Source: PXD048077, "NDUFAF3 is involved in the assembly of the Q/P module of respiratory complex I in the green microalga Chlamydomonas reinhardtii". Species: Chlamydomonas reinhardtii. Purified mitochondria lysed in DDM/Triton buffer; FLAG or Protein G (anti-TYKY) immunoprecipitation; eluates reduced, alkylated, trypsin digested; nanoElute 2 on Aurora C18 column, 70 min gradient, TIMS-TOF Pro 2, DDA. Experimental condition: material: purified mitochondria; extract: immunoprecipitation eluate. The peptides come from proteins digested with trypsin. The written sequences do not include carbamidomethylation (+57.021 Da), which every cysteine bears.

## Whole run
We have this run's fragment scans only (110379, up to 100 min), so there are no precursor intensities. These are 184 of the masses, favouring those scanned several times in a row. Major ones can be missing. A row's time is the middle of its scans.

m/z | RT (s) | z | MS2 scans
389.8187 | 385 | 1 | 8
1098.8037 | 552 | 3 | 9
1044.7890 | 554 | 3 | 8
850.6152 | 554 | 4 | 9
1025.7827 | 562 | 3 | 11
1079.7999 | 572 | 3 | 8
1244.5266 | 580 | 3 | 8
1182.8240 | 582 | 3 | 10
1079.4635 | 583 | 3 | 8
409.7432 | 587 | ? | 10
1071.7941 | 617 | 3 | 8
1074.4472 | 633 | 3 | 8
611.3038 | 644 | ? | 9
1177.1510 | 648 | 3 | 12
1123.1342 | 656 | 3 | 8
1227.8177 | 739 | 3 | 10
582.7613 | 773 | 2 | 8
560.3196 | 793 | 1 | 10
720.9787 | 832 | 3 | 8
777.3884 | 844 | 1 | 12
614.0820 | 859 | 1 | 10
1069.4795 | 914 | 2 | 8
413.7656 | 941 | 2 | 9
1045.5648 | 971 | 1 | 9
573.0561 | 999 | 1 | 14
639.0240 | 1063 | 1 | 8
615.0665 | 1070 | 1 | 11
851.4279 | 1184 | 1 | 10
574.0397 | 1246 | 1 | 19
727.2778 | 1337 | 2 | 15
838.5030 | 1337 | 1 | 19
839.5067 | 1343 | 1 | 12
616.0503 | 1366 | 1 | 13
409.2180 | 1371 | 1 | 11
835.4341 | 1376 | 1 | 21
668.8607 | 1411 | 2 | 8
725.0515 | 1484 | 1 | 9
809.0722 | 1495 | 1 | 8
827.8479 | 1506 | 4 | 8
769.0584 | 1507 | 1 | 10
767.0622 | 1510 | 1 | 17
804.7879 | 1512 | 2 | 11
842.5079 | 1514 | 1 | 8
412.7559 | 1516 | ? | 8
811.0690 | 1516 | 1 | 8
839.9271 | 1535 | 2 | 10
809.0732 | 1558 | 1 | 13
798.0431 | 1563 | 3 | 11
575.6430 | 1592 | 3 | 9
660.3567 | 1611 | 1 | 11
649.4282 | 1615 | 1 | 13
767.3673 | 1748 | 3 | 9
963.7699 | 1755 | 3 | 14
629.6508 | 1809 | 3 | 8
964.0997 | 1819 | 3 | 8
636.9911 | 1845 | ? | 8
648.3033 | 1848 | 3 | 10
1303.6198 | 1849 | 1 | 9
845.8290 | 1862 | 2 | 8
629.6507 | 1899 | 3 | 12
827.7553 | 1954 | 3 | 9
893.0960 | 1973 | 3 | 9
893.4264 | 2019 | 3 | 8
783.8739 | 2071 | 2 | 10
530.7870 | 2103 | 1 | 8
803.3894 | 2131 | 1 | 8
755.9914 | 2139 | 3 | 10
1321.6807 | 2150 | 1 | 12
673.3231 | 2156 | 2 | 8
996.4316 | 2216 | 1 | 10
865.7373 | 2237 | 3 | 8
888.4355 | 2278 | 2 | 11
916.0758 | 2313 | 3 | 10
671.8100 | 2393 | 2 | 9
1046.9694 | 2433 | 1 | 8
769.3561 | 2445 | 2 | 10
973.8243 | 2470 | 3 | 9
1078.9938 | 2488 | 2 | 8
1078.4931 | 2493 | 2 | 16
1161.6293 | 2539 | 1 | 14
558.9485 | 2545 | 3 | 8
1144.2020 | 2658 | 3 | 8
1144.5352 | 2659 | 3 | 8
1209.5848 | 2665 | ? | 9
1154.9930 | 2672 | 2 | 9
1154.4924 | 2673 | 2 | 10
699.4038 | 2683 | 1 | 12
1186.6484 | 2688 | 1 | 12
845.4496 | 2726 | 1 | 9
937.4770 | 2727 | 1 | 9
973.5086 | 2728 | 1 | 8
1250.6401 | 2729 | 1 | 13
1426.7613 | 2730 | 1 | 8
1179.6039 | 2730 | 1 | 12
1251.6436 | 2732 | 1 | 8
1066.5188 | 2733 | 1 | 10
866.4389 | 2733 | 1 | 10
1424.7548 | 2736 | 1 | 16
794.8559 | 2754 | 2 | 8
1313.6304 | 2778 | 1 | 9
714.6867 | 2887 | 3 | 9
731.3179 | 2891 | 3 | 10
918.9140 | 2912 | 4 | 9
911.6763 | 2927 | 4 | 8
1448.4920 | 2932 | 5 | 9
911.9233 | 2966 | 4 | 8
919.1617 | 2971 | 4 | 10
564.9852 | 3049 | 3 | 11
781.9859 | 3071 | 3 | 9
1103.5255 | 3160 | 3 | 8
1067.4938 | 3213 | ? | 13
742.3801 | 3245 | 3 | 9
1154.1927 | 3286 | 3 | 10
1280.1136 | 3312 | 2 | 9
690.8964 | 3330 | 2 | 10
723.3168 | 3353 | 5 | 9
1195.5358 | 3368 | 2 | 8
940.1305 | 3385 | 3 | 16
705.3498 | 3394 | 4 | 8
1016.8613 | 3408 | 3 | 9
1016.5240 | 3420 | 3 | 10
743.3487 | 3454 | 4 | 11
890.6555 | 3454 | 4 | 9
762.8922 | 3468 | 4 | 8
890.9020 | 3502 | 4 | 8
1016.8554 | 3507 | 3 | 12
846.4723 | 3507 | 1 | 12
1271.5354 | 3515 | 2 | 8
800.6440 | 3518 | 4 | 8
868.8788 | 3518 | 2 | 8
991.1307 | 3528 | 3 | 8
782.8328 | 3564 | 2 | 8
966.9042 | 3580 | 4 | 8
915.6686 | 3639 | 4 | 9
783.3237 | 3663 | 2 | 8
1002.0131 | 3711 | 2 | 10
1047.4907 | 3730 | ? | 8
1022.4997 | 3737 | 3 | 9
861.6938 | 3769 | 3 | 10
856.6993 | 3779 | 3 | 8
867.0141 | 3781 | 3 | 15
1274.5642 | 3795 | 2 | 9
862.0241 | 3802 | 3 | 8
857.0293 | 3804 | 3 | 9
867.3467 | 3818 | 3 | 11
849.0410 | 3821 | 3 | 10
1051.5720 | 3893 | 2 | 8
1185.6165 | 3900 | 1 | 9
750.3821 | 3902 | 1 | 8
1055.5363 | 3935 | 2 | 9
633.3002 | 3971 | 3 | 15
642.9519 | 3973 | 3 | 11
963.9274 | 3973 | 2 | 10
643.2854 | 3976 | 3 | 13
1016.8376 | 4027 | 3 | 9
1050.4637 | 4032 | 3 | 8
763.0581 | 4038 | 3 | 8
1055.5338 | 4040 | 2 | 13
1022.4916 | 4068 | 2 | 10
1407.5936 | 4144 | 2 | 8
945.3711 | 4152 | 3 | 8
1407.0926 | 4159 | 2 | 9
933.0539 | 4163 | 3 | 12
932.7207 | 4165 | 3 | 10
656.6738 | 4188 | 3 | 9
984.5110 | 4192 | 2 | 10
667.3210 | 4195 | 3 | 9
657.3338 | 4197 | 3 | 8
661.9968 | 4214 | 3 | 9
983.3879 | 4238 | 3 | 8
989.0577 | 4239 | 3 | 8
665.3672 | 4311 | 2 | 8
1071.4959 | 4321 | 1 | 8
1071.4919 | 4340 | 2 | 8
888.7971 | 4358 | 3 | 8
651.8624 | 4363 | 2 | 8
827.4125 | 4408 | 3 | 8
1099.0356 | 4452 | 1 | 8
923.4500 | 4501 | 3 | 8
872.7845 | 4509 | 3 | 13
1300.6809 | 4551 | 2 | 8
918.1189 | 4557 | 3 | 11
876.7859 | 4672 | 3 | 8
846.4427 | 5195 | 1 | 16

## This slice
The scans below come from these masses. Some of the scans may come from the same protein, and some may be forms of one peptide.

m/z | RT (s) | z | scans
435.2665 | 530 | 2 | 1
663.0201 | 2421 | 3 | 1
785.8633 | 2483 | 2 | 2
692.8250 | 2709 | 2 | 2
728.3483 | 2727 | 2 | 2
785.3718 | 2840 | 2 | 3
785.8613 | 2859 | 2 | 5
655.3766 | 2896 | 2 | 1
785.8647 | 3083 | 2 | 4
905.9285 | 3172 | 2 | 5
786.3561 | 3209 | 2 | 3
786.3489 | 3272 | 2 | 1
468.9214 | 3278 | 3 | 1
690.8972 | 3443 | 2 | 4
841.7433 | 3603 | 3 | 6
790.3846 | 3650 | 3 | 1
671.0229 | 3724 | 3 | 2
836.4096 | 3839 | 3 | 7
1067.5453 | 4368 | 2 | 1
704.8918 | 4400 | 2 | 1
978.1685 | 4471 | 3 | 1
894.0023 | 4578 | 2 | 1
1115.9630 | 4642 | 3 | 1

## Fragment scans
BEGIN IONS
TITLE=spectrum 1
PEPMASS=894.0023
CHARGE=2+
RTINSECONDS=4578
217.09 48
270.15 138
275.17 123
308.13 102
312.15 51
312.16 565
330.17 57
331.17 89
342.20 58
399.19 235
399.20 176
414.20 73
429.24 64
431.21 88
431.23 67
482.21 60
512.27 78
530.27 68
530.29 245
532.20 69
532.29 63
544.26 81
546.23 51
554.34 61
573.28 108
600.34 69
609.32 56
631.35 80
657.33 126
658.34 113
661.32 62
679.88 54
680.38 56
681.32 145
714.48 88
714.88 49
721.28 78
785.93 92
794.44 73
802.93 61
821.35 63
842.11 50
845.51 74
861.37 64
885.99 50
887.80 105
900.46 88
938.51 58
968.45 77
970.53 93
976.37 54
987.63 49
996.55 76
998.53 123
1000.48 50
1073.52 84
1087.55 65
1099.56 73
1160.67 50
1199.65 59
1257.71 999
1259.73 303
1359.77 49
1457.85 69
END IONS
Peaks accounted for:
| m/z | ion |
|---|---|
| 1257.71 | y(11) |
| 312.16 | b(3)-H2O |
| 530.29 | b(5) |
| 714.48 | y(6) |
| 1073.52 | b(10) |
| 512.27 | b(5)-H2O |
| 845.51 | y(7) |
| 1457.85 | y(13) |
| 429.24 | b(4) |
| 330.17 | b(3) |
| 609.32 | b(6)-H2O |
| 680.38 | y(12)^2+i |
| 679.88 | y(12)^2 |
| 1160.67 | y(10) |
Candidate: ISEVTPDSLMLLEVLK
Estimated confidence: medium
Protein: NADH dehydrogenase [ubiquinone] 1 alpha subcomplex assembly factor 3 (CHLRE_12g496800v5, A0A2K3D3H9), if the peptide is right

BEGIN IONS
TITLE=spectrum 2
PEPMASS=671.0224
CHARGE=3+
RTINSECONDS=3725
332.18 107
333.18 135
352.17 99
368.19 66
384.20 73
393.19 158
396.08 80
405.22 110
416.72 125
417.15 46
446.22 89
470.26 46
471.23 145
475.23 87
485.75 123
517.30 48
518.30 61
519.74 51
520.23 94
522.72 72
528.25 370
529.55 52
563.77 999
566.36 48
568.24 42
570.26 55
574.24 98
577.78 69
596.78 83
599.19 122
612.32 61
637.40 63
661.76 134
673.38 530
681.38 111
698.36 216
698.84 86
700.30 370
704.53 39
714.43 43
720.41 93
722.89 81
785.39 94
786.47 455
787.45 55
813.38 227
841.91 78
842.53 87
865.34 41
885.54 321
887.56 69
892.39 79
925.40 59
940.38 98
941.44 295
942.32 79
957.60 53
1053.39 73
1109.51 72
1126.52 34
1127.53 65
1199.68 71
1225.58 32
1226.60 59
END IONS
Peaks accounted for:
| m/z | ion |
|---|---|
| 563.77 | b(10)^2 |
| 673.38 | y(7) |
| 786.47 | y(8) |
| 528.25 | b(9)^2 |
| 700.30 | b(6) |
| 885.54 | y(9) |
| 941.44 | b(8) |
| 813.38 | b(7) |
| 698.36 | b(13)^2 |
| 471.23 | b(4) |
| 333.18 | y(3) |
| 785.39 | a(7) |
| 1109.51 | b(10)-NH3 |
| 519.74 | b(9)-NH3^2 |
| 517.30 | y(5) |
| 568.24 | b(5)-H2O |
| 1126.52 | b(10) |
| 1225.58 | b(11) |
Candidate: RQEGDNIQNAVLGVIAEGK
Estimated confidence: high
Protein: Isopropylmalate dehydrogenase-like domain-containing protein (CHLRE_02g143250v5, A0A2K3E3Z0)

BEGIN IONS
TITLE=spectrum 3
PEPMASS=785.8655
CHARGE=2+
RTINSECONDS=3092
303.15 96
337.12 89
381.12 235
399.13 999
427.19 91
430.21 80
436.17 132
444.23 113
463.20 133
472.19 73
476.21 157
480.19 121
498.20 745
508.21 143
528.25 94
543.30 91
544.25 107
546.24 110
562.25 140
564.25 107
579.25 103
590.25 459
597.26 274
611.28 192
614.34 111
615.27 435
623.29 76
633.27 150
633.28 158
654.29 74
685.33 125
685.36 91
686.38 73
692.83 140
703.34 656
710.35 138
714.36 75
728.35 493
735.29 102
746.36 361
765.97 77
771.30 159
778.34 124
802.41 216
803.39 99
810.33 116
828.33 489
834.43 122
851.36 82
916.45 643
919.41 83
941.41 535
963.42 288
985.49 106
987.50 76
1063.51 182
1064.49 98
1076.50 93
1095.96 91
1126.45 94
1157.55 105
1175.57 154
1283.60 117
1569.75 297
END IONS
Peaks accounted for:
| m/z | ion |
|---|---|
| 703.34 | y(6) |
| 916.45 | y(8) |
| 728.35 | y(13)^2 |
| 590.25 | y(5) |
| 802.41 | y(7) |
| 1063.51 | y(9) |
| 476.21 | y(4) |
| 508.21 | b(5) |
| 692.83 | y(12)^2 |
| 685.33 | y(6)-H2O |
| 1283.60 | y(11) |
| 851.36 | b(8)-NH3 |
Candidate: N[Deamidated]ATGYFNVLNDEGR
Estimated confidence: medium
Other possibilities: NATGYFNVLNDEGR at M+1 - very low
The extra dalton could be deamidation or an isotope peak.
Protein: NADH dehydrogenase [ubiquinone] 1 alpha subcomplex assembly factor 3 (CHLRE_12g496800v5, A0A2K3D3H9)

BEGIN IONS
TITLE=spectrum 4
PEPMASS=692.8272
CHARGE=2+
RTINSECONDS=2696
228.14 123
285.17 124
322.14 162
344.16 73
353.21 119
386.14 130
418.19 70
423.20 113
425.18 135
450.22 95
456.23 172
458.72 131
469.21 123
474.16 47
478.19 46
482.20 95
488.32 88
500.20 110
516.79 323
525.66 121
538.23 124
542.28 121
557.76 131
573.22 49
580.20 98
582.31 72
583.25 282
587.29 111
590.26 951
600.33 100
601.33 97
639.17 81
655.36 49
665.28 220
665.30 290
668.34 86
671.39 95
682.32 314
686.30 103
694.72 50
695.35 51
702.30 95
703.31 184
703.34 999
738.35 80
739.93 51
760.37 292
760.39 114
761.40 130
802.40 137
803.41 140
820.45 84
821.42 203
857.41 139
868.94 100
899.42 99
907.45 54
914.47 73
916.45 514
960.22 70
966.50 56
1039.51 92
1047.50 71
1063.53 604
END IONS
Peaks accounted for:
| m/z | ion |
|---|---|
| 703.34 | y(6) |
| 590.26 | y(5) |
| 1063.53 | y(9) |
| 916.45 | y(8) |
| 682.32 | b(6) |
| 665.30 | b(6)-NH3 |
| 583.25 | b(5) |
| 322.14 | b(3) |
| 802.40 | y(7) |
| 425.18 | internal YFN |
| 458.72 | y(8)^2 |
| 228.14 | internal LN |
| 469.21 | b(4) |
| 686.30 | y(6)-NH3 |
| 899.42 | y(8)-NH3 |
| 450.22 | y(8)-NH3^2 |
| 344.16 | y(3)-NH3 |
| 573.22 | y(5)-NH3 |
Candidate: TGYFNVLNDEGR
Estimated confidence: fairly high
Protein: NADH dehydrogenase [ubiquinone] 1 alpha subcomplex assembly factor 3 (CHLRE_12g496800v5, A0A2K3D3H9)

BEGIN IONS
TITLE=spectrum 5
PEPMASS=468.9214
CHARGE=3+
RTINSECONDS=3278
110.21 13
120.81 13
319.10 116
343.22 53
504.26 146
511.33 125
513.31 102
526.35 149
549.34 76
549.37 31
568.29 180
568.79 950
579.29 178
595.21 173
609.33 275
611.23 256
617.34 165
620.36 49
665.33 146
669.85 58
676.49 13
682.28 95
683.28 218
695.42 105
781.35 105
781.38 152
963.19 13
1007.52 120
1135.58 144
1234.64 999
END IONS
Peaks accounted for:
| m/z | ion |
|---|---|
| 1234.64 | y(12) |
| 611.23 | y(5) |
| 568.29 | y(11)^2 |
| 504.26 | y(9)^2 |
| 1135.58 | y(11) |
| 511.33 | b(6) |
| 1007.52 | y(9) |
| 781.35 | y(7) |
| 682.28 | y(6) |
Candidate: AVVGALLVADPEAR with an aluminium ion in place of three protons (+23.958 Da) (unlocalised)
Estimated confidence: fairly high
Protein: NADH dehydrogenase [ubiquinone] 1 alpha subcomplex assembly factor 3 (CHLRE_12g496800v5, A0A2K3D3H9)

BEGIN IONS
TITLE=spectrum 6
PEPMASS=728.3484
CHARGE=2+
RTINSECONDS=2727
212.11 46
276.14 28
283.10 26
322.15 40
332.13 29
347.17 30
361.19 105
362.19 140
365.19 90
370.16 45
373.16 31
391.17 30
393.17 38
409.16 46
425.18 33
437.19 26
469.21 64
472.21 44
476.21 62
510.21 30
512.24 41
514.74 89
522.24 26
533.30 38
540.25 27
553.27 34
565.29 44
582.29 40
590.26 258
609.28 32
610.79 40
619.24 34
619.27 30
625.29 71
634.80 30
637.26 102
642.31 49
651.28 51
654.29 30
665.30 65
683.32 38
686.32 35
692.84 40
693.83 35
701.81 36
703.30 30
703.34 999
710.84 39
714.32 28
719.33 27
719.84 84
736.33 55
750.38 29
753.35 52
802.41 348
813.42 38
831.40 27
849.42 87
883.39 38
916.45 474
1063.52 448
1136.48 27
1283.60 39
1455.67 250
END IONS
Relative to scan 4, the neutral mass is about 71.04 Da heavier. The peaks in common include that scan's y(5), y(6), y(7), y(8) and y(9). Shifted by that mass: that scan's b(4) to 540.25 (b(5) here), b(5) to 654.29 (b(6) here), b(6) to 753.35 (b(7) here).
Peaks accounted for:
| m/z | ion |
|---|---|
| 703.34 | y(6) |
| 916.45 | y(8) |
| 1063.52 | y(9) |
| 802.41 | y(7) |
| 590.26 | y(5) |
| 361.19 | y(3) |
| 637.26 | b(6)-NH3 |
| 849.42 | b(8)-NH3 |
| 719.84 | parent-NH3^2 |
| 469.21 | internal TGYF |
| 476.21 | y(4) |
| 736.33 | b(7)-NH3 |
| 753.35 | b(7) |
| 472.21 | internal LNDE |
| 1283.60 | y(11) |
| 686.32 | y(6)-NH3 |
| 425.18 | internal YFN |
| 654.29 | b(6) |
| 540.25 | b(5) |
| 522.24 | b(5)-H2O |
Candidate: ATGYFNVLNDEGR
Estimated confidence: high
Protein: NADH dehydrogenase [ubiquinone] 1 alpha subcomplex assembly factor 3 (CHLRE_12g496800v5, A0A2K3D3H9)

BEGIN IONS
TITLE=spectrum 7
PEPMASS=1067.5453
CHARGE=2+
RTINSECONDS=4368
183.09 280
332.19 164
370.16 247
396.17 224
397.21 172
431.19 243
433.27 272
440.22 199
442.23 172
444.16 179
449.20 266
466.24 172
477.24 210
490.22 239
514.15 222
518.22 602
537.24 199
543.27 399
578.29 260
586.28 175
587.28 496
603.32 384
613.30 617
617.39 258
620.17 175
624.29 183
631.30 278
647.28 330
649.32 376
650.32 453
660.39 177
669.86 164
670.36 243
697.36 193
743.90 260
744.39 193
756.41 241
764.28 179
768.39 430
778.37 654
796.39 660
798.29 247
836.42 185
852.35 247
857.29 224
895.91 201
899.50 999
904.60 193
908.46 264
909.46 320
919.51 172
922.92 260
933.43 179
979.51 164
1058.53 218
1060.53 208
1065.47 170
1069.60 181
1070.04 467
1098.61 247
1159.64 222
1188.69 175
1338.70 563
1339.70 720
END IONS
Peaks accounted for:
| m/z | ion |
|---|---|
| 899.50 | y(9) |
| 1339.70 | y(14)+i |
| 796.39 | b(7) |
| 778.37 | b(7)-H2O |
| 518.22 | b(5)-H2O |
| 1338.70 | y(14) |
| 768.39 | a(7) |
| 649.32 | b(6) |
| 631.30 | b(6)-H2O |
| 449.20 | internal FEAT |
| 1058.53 | parent-H2O^2 |
| 1069.60 | y(11) |
| 397.21 | internal IGPE |
Candidate: SFEATLFPGDGIGPEIAASVR
Estimated confidence: low
Protein: Isopropylmalate dehydrogenase-like domain-containing protein (CHLRE_02g143250v5, A0A2K3E3Z0), if the peptide is right

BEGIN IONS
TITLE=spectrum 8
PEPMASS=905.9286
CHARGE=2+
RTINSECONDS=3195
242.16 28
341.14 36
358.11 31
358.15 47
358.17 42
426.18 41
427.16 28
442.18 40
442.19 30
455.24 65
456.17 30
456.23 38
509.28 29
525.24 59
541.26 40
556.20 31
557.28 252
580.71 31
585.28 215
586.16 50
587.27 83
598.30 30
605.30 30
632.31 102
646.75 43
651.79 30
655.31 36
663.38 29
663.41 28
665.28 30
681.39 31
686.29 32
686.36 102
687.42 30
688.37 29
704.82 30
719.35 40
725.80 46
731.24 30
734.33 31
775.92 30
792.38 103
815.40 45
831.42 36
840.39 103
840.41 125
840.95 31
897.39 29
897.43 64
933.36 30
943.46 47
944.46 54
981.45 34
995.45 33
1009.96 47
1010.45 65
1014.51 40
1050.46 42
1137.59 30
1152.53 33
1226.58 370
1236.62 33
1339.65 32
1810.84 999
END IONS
Peaks accounted for:
| m/z | ion |
|---|---|
| 1810.84 | parent |
| 1226.58 | y(10) |
| 557.28 | a(5) |
| 585.28 | b(5) |
| 840.41 | y(14)^2 |
| 686.36 | y(5) |
| 897.43 | parent-NH3^2 |
| 944.46 | y(7)+i |
| 358.15 | b(3) |
| 943.46 | y(7) |
| 815.40 | y(6) |
| 1014.51 | y(8) |
| 341.14 | internal PEN |
| 1339.65 | y(11) |
Candidate: MPENLPDAQEPLWDR
Estimated confidence: high
Protein: NADH dehydrogenase [ubiquinone] 1 alpha subcomplex assembly factor 3 (CHLRE_12g496800v5, A0A2K3D3H9)

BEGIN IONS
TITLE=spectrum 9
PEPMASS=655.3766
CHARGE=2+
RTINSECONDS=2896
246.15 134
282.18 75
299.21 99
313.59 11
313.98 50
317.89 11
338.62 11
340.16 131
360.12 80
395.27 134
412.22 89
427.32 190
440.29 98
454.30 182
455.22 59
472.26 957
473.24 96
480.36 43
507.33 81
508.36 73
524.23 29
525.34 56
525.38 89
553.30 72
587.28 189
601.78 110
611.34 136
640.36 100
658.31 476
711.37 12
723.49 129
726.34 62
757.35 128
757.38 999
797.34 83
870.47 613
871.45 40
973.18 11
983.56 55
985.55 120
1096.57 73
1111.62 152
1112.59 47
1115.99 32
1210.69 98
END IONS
Peaks accounted for:
| m/z | ion |
|---|---|
| 757.38 | y(7) |
| 472.26 | y(4) |
| 870.47 | y(8) |
| 658.31 | y(6) |
| 587.28 | y(5) |
| 1111.62 | y(11) |
| 246.15 | y(2) |
| 723.49 | b(8) |
| 440.29 | b(5) |
| 1210.69 | y(12) |
| 455.22 | y(4)-NH3 |
| 983.56 | y(9) |
Candidate: VVGALLVADPEAR
Estimated confidence: high
Protein: NADH dehydrogenase [ubiquinone] 1 alpha subcomplex assembly factor 3 (CHLRE_12g496800v5, A0A2K3D3H9)

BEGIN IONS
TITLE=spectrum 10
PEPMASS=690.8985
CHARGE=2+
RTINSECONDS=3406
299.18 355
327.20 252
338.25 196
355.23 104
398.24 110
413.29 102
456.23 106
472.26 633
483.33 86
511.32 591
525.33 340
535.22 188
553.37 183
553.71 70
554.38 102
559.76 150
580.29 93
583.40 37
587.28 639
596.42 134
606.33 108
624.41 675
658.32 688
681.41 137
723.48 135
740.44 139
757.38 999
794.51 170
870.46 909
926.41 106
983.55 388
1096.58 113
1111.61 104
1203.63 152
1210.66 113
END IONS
Compared with scan 5, this peptide measures about 23.96 Da lighter. The peaks in common include that scan's b(6). Shifted by that mass: scan 5's y(5) to 587.28, y(6) to 658.32, y(7) to 757.38, y(9) to 983.55, y(11) to 1111.61.
Peaks accounted for:
| m/z | ion |
|---|---|
| 757.38 | y(7) |
| 870.46 | y(8) |
| 658.32 | y(6) |
| 624.41 | b(7) |
| 587.28 | y(5) |
| 472.26 | y(4) |
| 511.32 | b(6) |
| 983.55 | y(9) |
| 327.20 | b(4) |
| 794.51 | b(9) |
| 723.48 | b(8) |
| 1210.66 | y(12) |
| 398.24 | b(5) |
| 1111.61 | y(11) |
| 483.33 | a(6) |
Candidate: AVVGALLVADPEAR
Estimated confidence: high
Protein: NADH dehydrogenase [ubiquinone] 1 alpha subcomplex assembly factor 3 (CHLRE_12g496800v5, A0A2K3D3H9)

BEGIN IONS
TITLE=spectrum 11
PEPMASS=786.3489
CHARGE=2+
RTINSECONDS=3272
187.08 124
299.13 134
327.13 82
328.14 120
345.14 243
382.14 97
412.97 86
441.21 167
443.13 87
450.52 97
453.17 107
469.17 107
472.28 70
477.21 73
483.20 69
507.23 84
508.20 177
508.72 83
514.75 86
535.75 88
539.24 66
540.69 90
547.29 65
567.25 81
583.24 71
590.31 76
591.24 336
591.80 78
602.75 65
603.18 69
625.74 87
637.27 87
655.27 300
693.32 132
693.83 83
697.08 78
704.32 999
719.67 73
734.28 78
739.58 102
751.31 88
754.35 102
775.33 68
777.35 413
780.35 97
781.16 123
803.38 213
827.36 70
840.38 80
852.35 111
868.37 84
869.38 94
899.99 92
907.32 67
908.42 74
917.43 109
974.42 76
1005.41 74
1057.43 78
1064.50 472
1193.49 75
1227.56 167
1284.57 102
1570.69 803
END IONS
Peaks accounted for:
| m/z | ion |
|---|---|
| 704.32 | y(6) |
| 1064.50 | y(9) |
| 777.35 | parent-H2O^2 |
| 591.24 | y(5) |
| 655.27 | b(6) |
| 345.14 | b(4) |
| 803.38 | y(7) |
| 508.20 | b(5) |
| 1227.56 | y(10) |
| 693.32 | y(12)^2 |
| 917.43 | y(8) |
| 1284.57 | y(11) |
| 869.38 | b(8)+i |
| 751.31 | b(7)-H2O |
| 637.27 | b(6)-H2O |
| 868.37 | b(8) |
| 327.13 | b(4)-H2O |
Candidate: N[Deamidated]ATGYFNVLN[Deamidated]DEGR
Estimated confidence: high
Protein: NADH dehydrogenase [ubiquinone] 1 alpha subcomplex assembly factor 3 (CHLRE_12g496800v5, A0A2K3D3H9)

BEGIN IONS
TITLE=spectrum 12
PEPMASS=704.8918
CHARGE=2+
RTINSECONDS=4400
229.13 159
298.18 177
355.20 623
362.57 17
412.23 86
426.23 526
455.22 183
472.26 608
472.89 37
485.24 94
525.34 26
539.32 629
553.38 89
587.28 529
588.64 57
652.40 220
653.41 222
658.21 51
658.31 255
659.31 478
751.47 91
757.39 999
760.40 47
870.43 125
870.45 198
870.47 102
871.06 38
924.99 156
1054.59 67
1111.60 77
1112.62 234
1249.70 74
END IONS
Compared with scan 10, the neutral mass is about 27.99 Da heavier. The peaks in common include scan 10's y(4), y(5), y(6), y(7), y(8) and y(11). Moved by the same mass: that scan's b(5) to 426.23, b(6) to 539.32, b(7) to 652.40, b(8) to 751.47.
Peaks accounted for:
| m/z | ion |
|---|---|
| 757.39 | y(7) |
| 539.32 | b(6) |
| 355.20 | b(4) |
| 472.26 | y(4) |
| 587.28 | y(5) |
| 426.23 | b(5) |
| 658.31 | y(6) |
| 652.40 | b(7) |
| 455.22 | y(4)-NH3 |
| 229.13 | y(2)-NH3 |
| 870.47 | y(8) |
| 751.47 | b(8) |
| 1111.60 | y(11) |
| 1054.59 | y(10) |
Candidate: [Formyl]-AVVGALLVADPEAR
Estimated confidence: fairly high
Protein: NADH dehydrogenase [ubiquinone] 1 alpha subcomplex assembly factor 3 (CHLRE_12g496800v5, A0A2K3D3H9)

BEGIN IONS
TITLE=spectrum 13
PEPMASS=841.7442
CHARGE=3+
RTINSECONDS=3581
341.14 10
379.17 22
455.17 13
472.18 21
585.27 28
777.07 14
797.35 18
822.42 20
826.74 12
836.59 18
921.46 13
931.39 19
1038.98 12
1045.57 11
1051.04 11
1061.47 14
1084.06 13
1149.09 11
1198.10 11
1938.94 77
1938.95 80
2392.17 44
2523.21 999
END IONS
Peaks accounted for:
| m/z | ion |
|---|---|
| 2523.21 | parent |
| 1938.95 | y(16) |
| 2392.17 | y(20) |
| 585.27 | b(5) |
| 472.18 | b(4) |
| 797.35 | b(7) |
| 455.17 | b(4)-NH3 |
| 921.46 | y(15)^2 |
Candidate: MPENLPDAQEPLWDRAPLM[Oxidation]QR
Estimated confidence: fairly high
Protein: NADH dehydrogenase [ubiquinone] 1 alpha subcomplex assembly factor 3 (CHLRE_12g496800v5, A0A2K3D3H9)

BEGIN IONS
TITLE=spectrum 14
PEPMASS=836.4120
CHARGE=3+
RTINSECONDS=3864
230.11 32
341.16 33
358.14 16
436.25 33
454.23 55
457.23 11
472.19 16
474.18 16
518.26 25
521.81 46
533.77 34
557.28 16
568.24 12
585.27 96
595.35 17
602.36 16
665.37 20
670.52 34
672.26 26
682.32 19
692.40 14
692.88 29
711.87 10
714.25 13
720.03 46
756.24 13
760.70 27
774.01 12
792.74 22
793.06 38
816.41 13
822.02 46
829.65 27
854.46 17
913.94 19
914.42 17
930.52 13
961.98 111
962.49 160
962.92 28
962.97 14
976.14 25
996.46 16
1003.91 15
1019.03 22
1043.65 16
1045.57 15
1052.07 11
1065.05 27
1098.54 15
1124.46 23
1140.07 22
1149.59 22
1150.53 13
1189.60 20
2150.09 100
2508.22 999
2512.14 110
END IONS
Peaks accounted for:
| m/z | ion |
|---|---|
| 962.49 | y(16)^2+i |
| 961.98 | y(16)^2 |
| 2150.09 | y(18) |
| 585.27 | b(5) |
| 436.25 | y(7)^2 |
| 1140.07 | y(19)^2 |
| 682.32 | b(6) |
| 854.46 | y(7)-NH3 |
| 996.46 | b(9) |
| 472.19 | b(4) |
| 557.28 | a(5) |
| 358.14 | b(3) |
| 568.24 | b(5)-NH3 |
Candidate: MPENLPDAQEPLWDRAPLMQR
Estimated confidence: fairly high
Protein: NADH dehydrogenase [ubiquinone] 1 alpha subcomplex assembly factor 3 (CHLRE_12g496800v5, A0A2K3D3H9)

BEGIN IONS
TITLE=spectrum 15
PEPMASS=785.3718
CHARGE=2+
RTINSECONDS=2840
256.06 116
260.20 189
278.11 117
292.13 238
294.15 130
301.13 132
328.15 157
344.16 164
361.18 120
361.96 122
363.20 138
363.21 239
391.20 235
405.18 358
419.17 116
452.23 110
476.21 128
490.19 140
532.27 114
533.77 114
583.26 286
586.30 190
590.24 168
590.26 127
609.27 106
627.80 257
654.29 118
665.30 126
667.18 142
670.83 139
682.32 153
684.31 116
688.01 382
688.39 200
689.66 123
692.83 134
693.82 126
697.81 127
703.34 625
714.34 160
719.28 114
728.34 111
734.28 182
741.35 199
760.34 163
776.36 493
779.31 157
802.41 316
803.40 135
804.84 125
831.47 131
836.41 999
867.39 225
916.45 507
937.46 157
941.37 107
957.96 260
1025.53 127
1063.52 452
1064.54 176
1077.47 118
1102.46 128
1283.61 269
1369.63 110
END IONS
Relative to scan 6, the neutral mass is about 114.05 Da heavier. Shared peaks include scan 6's y(3), y(4), y(5), y(6), y(7), y(8), y(9) and y(11). Moved by the same mass: that scan's b(5) to 654.29 (b(6) here), b(7) to 867.39 (b(8) here).
Peaks accounted for:
| m/z | ion |
|---|---|
| 703.34 | y(6) |
| 916.45 | y(8) |
| 776.36 | parent-H2O^2 |
| 1063.52 | y(9) |
| 802.41 | y(7) |
| 1283.61 | y(11) |
| 867.39 | b(8) |
| 344.16 | b(4) |
| 490.19 | b(5)-NH3 |
| 692.83 | y(12)^2 |
| 476.21 | y(4) |
| 590.26 | y(5) |
| 361.18 | y(3) |
| 654.29 | b(6) |
| 684.31 | y(12)-NH3^2 |
| 532.27 | y(9)^2 |
| 728.34 | y(13)^2 |
Candidate: NATGYFNVLNDEGR
Estimated confidence: high
Protein: NADH dehydrogenase [ubiquinone] 1 alpha subcomplex assembly factor 3 (CHLRE_12g496800v5, A0A2K3D3H9)

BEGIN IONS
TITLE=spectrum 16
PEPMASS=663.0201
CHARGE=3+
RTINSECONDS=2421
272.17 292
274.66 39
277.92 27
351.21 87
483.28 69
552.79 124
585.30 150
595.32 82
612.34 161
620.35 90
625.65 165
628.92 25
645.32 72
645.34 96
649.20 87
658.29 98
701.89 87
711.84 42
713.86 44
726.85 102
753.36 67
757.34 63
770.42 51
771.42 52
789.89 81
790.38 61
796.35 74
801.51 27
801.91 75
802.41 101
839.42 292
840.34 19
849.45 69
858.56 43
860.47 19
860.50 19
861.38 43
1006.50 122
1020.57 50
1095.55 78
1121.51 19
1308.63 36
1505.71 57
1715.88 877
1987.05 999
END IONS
Peaks accounted for:
| m/z | ion |
|---|---|
| 1987.05 | parent |
| 1715.88 | b(15) |
| 272.17 | y(2) |
| 839.42 | b(7) |
| 585.30 | y(5) |
| 552.79 | b(9)^2 |
| 701.89 | b(12)^2 |
| 789.89 | y(13)^2 |
| 849.45 | b(15)-H2O^2 |
| 770.42 | y(7) |
| 1020.57 | y(9) |
Candidate: IPVVWDEQHIGKTPDPR
Estimated confidence: fairly high
Protein: Isopropylmalate dehydrogenase-like domain-containing protein (CHLRE_02g143250v5, A0A2K3E3Z0)

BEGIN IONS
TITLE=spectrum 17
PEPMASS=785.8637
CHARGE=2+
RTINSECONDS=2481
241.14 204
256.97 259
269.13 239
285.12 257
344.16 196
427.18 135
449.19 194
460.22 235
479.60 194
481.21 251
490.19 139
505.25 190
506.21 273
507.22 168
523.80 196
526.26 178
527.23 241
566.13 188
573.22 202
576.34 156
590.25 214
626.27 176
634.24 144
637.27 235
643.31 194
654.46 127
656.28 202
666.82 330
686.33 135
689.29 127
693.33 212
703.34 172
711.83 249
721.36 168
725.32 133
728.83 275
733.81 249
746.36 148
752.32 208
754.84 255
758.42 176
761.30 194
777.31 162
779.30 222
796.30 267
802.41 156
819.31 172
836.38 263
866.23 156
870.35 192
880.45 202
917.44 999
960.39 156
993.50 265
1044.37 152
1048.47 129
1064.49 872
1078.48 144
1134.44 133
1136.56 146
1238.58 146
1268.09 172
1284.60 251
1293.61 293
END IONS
Against scan 11, this peptide measures about 0.97 Da lighter. Recurring here: scan 11's y(8), y(9), y(11) and y(12)^2. Moved by the same mass: scan 11's b(4) to 344.16, y(6) to 703.34, y(7) to 802.41.
Peaks accounted for:
| m/z | ion |
|---|---|
| 917.44 | y(8) |
| 1064.49 | y(9) |
| 728.83 | y(13)^2 |
| 1284.60 | y(11) |
| 269.13 | b(3)-H2O |
| 637.27 | b(6)-NH3 |
| 590.25 | y(5) |
| 693.33 | y(12)^2 |
| 573.22 | y(5)-NH3 |
| 344.16 | b(4) |
| 703.34 | y(6) |
| 507.22 | b(5) |
| 802.41 | y(7) |
| 1078.48 | b(10)-NH3 |
| 490.19 | b(5)-NH3 |
Candidate: NATGYFN[Deamidated]VLNDEGR
Estimated confidence: high
Protein: NADH dehydrogenase [ubiquinone] 1 alpha subcomplex assembly factor 3 (CHLRE_12g496800v5, A0A2K3D3H9)

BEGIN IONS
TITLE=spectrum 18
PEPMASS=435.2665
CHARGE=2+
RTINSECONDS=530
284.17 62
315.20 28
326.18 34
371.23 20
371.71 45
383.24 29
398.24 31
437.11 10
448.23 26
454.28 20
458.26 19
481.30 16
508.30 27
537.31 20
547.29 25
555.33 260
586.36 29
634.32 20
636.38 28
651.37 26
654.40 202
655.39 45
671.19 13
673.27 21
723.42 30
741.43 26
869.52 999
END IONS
Peaks accounted for:
| m/z | ion |
|---|---|
| 869.52 | parent |
| 555.33 | y(5) |
| 654.40 | y(6) |
| 284.17 | y(2) |
| 398.24 | b(4)-H2O |
| 723.42 | b(7) |
| 586.36 | b(6) |
| 383.24 | y(3) |
| 636.38 | y(6)-H2O |
| 315.20 | b(3) |
| 454.28 | y(4) |
| 537.31 | y(5)-H2O |
Candidate: SKVTAVHK
Estimated confidence: high
Protein: Isopropylmalate dehydrogenase-like domain-containing protein (CHLRE_02g143250v5, A0A2K3E3Z0)

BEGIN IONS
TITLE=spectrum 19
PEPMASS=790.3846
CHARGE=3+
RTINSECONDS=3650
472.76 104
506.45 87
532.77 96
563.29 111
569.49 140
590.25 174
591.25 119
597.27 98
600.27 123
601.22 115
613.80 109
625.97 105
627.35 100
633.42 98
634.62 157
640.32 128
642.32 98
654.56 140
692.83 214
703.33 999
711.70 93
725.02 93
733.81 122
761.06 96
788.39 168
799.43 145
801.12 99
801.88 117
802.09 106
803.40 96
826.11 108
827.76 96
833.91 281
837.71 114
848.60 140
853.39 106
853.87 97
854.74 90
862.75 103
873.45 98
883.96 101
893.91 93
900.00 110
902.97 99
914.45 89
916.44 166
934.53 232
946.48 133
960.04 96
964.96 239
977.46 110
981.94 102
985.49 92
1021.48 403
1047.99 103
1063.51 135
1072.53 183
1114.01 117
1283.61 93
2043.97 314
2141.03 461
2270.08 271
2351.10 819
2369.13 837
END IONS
Relative to scan 15, this peptide measures about 799.40 Da heavier. Recurring here: scan 15's y(5), y(6), y(8), y(9), y(11) and y(12)^2.
Peaks accounted for:
| m/z | ion |
|---|---|
| 703.33 | y(6) |
| 2369.13 | parent |
| 2141.03 | y(19) |
| 1021.48 | y(18)^2 |
| 833.91 | b(15)^2 |
| 2270.08 | y(20) |
| 964.96 | y(17)^2 |
| 692.83 | y(12)^2 |
| 590.25 | y(5) |
| 916.44 | y(8) |
| 799.43 | b(7) |
| 1063.51 | y(9) |
| 563.29 | b(11)-H2O^2 |
| 613.80 | y(10)^2 |
| 1283.61 | y(11) |
| 985.49 | b(9) |
| 914.45 | b(8) |
Candidate: VEVLDSRN[Deamidated]ATGYFNVLNDEGR
Estimated confidence: high
Protein: NADH dehydrogenase [ubiquinone] 1 alpha subcomplex assembly factor 3 (CHLRE_12g496800v5, A0A2K3D3H9)

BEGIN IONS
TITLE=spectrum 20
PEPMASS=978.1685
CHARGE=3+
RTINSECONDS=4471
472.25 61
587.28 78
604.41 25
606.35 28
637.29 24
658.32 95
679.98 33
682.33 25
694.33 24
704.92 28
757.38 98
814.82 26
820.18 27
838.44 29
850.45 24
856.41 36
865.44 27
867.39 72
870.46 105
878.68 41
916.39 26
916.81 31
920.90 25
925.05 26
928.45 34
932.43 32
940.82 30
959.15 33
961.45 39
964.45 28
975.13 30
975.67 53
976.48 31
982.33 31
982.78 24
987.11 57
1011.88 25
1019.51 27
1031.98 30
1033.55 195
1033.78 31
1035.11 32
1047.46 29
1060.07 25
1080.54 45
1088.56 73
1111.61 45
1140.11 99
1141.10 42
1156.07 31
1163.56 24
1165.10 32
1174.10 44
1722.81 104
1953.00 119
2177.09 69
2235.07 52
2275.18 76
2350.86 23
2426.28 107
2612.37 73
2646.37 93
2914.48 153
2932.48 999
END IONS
Peaks accounted for:
| m/z | ion |
|---|---|
| 2932.48 | parent |
| 1033.55 | y(20)^2 |
| 1953.00 | y(19) |
| 2426.28 | y(23) |
| 870.46 | y(8) |
| 1722.81 | b(16) |
| 1140.11 | y(22)^2 |
| 757.38 | y(7) |
| 658.32 | y(6) |
| 2646.37 | y(25) |
| 587.28 | y(5) |
| 2275.18 | b(22) |
| 1088.56 | b(21)^2 |
| 472.25 | y(4) |
| 1111.61 | y(11) |
| 1165.10 | b(23)-NH3^2 |
Candidate: NATGYFNVLN[Deamidated]DEGRAVVGALLVADPEAR
Estimated confidence: low
Protein: NADH dehydrogenase [ubiquinone] 1 alpha subcomplex assembly factor 3 (CHLRE_12g496800v5, A0A2K3D3H9), if the peptide is right

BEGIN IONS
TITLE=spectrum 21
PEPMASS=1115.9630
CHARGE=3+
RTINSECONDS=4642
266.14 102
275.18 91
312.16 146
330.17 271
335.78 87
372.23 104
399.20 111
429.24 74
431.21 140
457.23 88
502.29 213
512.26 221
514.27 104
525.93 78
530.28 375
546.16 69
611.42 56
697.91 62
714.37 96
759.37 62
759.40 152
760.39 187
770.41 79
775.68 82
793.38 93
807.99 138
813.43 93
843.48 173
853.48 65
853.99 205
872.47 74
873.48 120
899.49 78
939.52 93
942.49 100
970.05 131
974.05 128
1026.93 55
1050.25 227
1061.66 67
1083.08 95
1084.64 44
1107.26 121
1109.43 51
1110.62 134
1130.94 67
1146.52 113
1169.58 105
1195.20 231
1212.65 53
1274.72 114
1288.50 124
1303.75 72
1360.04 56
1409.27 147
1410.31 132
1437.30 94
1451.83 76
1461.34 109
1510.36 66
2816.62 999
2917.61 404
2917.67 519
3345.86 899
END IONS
Peaks accounted for:
| m/z | ion |
|---|---|
| 2816.62 | y(27) |
| 3345.86 | parent |
| 2917.61 | y(28) |
| 530.28 | b(5) |
| 330.17 | b(3) |
| 512.26 | b(5)-H2O |
| 502.29 | a(5) |
| 759.40 | y(8) |
| 312.16 | b(3)-H2O |
| 372.23 | y(3) |
| 942.49 | b(9) |
| 1437.30 | b(28)^2 |
| 429.24 | b(4) |
| 872.47 | y(9) |
| 853.48 | y(17)^2 |
| 1084.64 | y(11) |
Candidate: ISEVTPDSLMLLEVLKPAPEVLVLGTGATPQK
Estimated confidence: fairly high
Protein: NADH dehydrogenase [ubiquinone] 1 alpha subcomplex assembly factor 3 (CHLRE_12g496800v5, A0A2K3D3H9)

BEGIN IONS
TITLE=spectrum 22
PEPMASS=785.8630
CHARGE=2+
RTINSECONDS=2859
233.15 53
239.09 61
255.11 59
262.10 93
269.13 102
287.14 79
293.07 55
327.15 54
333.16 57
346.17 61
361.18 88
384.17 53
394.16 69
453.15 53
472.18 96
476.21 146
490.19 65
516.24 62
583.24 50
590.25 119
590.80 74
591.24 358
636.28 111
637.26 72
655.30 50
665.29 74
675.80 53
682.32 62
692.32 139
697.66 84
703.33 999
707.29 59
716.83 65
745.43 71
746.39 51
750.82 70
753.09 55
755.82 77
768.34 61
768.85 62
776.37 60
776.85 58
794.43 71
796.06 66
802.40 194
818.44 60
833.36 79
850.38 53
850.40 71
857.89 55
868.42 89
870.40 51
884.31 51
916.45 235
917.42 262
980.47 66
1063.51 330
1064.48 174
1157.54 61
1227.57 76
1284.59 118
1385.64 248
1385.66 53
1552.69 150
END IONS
Same precursor as scan 17, but 6 min later. The peaks in common include scan 17's y(5), y(7), y(8), y(9) and y(11).
Peaks accounted for:
| m/z | ion |
|---|---|
| 703.33 | y(6) |
| 917.42 | y(8) |
| 1385.64 | y(12) |
| 802.40 | y(7) |
| 1064.48 | y(9) |
| 476.21 | y(4) |
| 590.25 | y(5) |
| 1284.59 | y(11) |
| 636.28 | b(6)-H2O |
| 269.13 | b(3)-H2O |
| 361.18 | y(3) |
| 1227.57 | y(10) |
| 637.26 | b(6)-NH3 |
| 490.19 | b(5)-NH3 |
| 776.85 | parent-H2O^2 |
| 850.38 | b(8)-H2O |
Candidate: NATGYFN[Deamidated]VLNDEGR
Estimated confidence: low
Other possibilities: NATGYFNVLNDEGR at M+1 - very low; NATGYFNVLN[Deamidated]DEGR - very low
Protein: NADH dehydrogenase [ubiquinone] 1 alpha subcomplex assembly factor 3 (CHLRE_12g496800v5, A0A2K3D3H9), if the peptide is right

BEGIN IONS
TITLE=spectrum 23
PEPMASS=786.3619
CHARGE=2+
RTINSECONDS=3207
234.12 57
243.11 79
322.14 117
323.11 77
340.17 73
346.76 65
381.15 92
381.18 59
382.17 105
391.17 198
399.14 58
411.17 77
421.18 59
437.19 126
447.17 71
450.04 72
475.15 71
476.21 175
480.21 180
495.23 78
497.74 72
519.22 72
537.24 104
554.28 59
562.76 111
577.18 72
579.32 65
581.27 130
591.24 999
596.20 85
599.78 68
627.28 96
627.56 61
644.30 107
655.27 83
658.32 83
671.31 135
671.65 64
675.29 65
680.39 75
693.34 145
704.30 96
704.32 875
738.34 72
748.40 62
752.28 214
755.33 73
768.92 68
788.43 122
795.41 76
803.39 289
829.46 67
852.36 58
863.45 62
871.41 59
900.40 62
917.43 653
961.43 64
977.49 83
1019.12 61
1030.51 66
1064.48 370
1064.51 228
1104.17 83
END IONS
Peaks accounted for:
| m/z | ion |
|---|---|
| 591.24 | y(5) |
| 704.32 | y(6) |
| 917.43 | y(8) |
| 803.39 | y(7) |
| 1064.51 | y(9) |
| 476.21 | y(4) |
| 322.14 | internal TGY |
| 900.40 | y(8)-NH3 |
Candidate: NATGYFNVLN[Deamidated]DEGR at M+1
Estimated confidence: low
Other possibilities: N[Deamidated]ATGYFNVLN[Deamidated]DEGR - low
The extra dalton could be deamidation or an isotope peak.
Protein: NADH dehydrogenase [ubiquinone] 1 alpha subcomplex assembly factor 3 (CHLRE_12g496800v5, A0A2K3D3H9)

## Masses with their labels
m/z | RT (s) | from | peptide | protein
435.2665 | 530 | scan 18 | SKVTAVHK | Isopropylmalate dehydrogenase-like domain-containing protein (A0A2K3E3Z0)
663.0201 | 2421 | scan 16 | IPVVWDEQHIGKTPDPR | Isopropylmalate dehydrogenase-like domain-containing protein (A0A2K3E3Z0)
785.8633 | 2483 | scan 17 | NATGYFN[Deamidated]VLNDEGR | NADH dehydrogenase [ubiquinone] 1 alpha subcomplex assembly factor 3 (A0A2K3D3H9)
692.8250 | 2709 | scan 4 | TGYFNVLNDEGR | NADH dehydrogenase [ubiquinone] 1 alpha subcomplex assembly factor 3 (A0A2K3D3H9)
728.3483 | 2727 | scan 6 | ATGYFNVLNDEGR | NADH dehydrogenase [ubiquinone] 1 alpha subcomplex assembly factor 3 (A0A2K3D3H9)
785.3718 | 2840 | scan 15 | NATGYFNVLNDEGR | NADH dehydrogenase [ubiquinone] 1 alpha subcomplex assembly factor 3 (A0A2K3D3H9)
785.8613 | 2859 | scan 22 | NATGYFN[Deamidated]VLNDEGR (uncertain) | NADH dehydrogenase [ubiquinone] 1 alpha subcomplex assembly factor 3 (A0A2K3D3H9), if the peptide is right
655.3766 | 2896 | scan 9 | VVGALLVADPEAR | NADH dehydrogenase [ubiquinone] 1 alpha subcomplex assembly factor 3 (A0A2K3D3H9)
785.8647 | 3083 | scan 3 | N[Deamidated]ATGYFNVLNDEGR (uncertain) | NADH dehydrogenase [ubiquinone] 1 alpha subcomplex assembly factor 3 (A0A2K3D3H9)
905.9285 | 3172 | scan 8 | MPENLPDAQEPLWDR | NADH dehydrogenase [ubiquinone] 1 alpha subcomplex assembly factor 3 (A0A2K3D3H9)
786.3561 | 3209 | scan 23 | NATGYFNVLN[Deamidated]DEGR at M+1 (uncertain) | NADH dehydrogenase [ubiquinone] 1 alpha subcomplex assembly factor 3 (A0A2K3D3H9)
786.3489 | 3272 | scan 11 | N[Deamidated]ATGYFNVLN[Deamidated]DEGR | NADH dehydrogenase [ubiquinone] 1 alpha subcomplex assembly factor 3 (A0A2K3D3H9)
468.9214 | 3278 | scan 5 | AVVGALLVADPEAR with an aluminium ion in place of three protons (+23.958 Da) (unlocalised) | NADH dehydrogenase [ubiquinone] 1 alpha subcomplex assembly factor 3 (A0A2K3D3H9)
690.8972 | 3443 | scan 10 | AVVGALLVADPEAR | NADH dehydrogenase [ubiquinone] 1 alpha subcomplex assembly factor 3 (A0A2K3D3H9)
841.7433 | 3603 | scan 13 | MPENLPDAQEPLWDRAPLM[Oxidation]QR | NADH dehydrogenase [ubiquinone] 1 alpha subcomplex assembly factor 3 (A0A2K3D3H9)
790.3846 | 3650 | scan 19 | VEVLDSRN[Deamidated]ATGYFNVLNDEGR | NADH dehydrogenase [ubiquinone] 1 alpha subcomplex assembly factor 3 (A0A2K3D3H9)
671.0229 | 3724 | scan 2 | RQEGDNIQNAVLGVIAEGK | Isopropylmalate dehydrogenase-like domain-containing protein (A0A2K3E3Z0)
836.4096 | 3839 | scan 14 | MPENLPDAQEPLWDRAPLMQR | NADH dehydrogenase [ubiquinone] 1 alpha subcomplex assembly factor 3 (A0A2K3D3H9)
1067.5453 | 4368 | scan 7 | SFEATLFPGDGIGPEIAASVR (uncertain) | Isopropylmalate dehydrogenase-like domain-containing protein (A0A2K3E3Z0), if the peptide is right
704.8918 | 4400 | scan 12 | [Formyl]-AVVGALLVADPEAR | NADH dehydrogenase [ubiquinone] 1 alpha subcomplex assembly factor 3 (A0A2K3D3H9)
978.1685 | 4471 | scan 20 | NATGYFNVLN[Deamidated]DEGRAVVGALLVADPEAR (only a guess) | NADH dehydrogenase [ubiquinone] 1 alpha subcomplex assembly factor 3 (A0A2K3D3H9), if the peptide is right
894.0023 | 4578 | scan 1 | ISEVTPDSLMLLEVLK (uncertain) | NADH dehydrogenase [ubiquinone] 1 alpha subcomplex assembly factor 3 (A0A2K3D3H9), if the peptide is right
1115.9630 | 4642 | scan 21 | ISEVTPDSLMLLEVLKPAPEVLVLGTGATPQK | NADH dehydrogenase [ubiquinone] 1 alpha subcomplex assembly factor 3 (A0A2K3D3H9)

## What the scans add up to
- Scans 2, 16 and 18: 3 peptides of Isopropylmalate dehydrogenase-like domain-containing protein (CHLRE_02g143250v5, A0A2K3E3Z0). These scans cover residues 37-53, 171-178 and 299-317 of its 341 residues. Scan 7 may belong here too.
- Scans 3, 4, 5, 6, 8, 9, 10, 11, 12, 13, 14, 15, 17, 19, 21 and 23: 9 peptides of NADH dehydrogenase [ubiquinone] 1 alpha subcomplex assembly factor 3 (CHLRE_12g496800v5, A0A2K3D3H9). These scans cover residues 38-69 and 85-140 of its 144 residues. Scans 1, 20 and 22 may belong here too.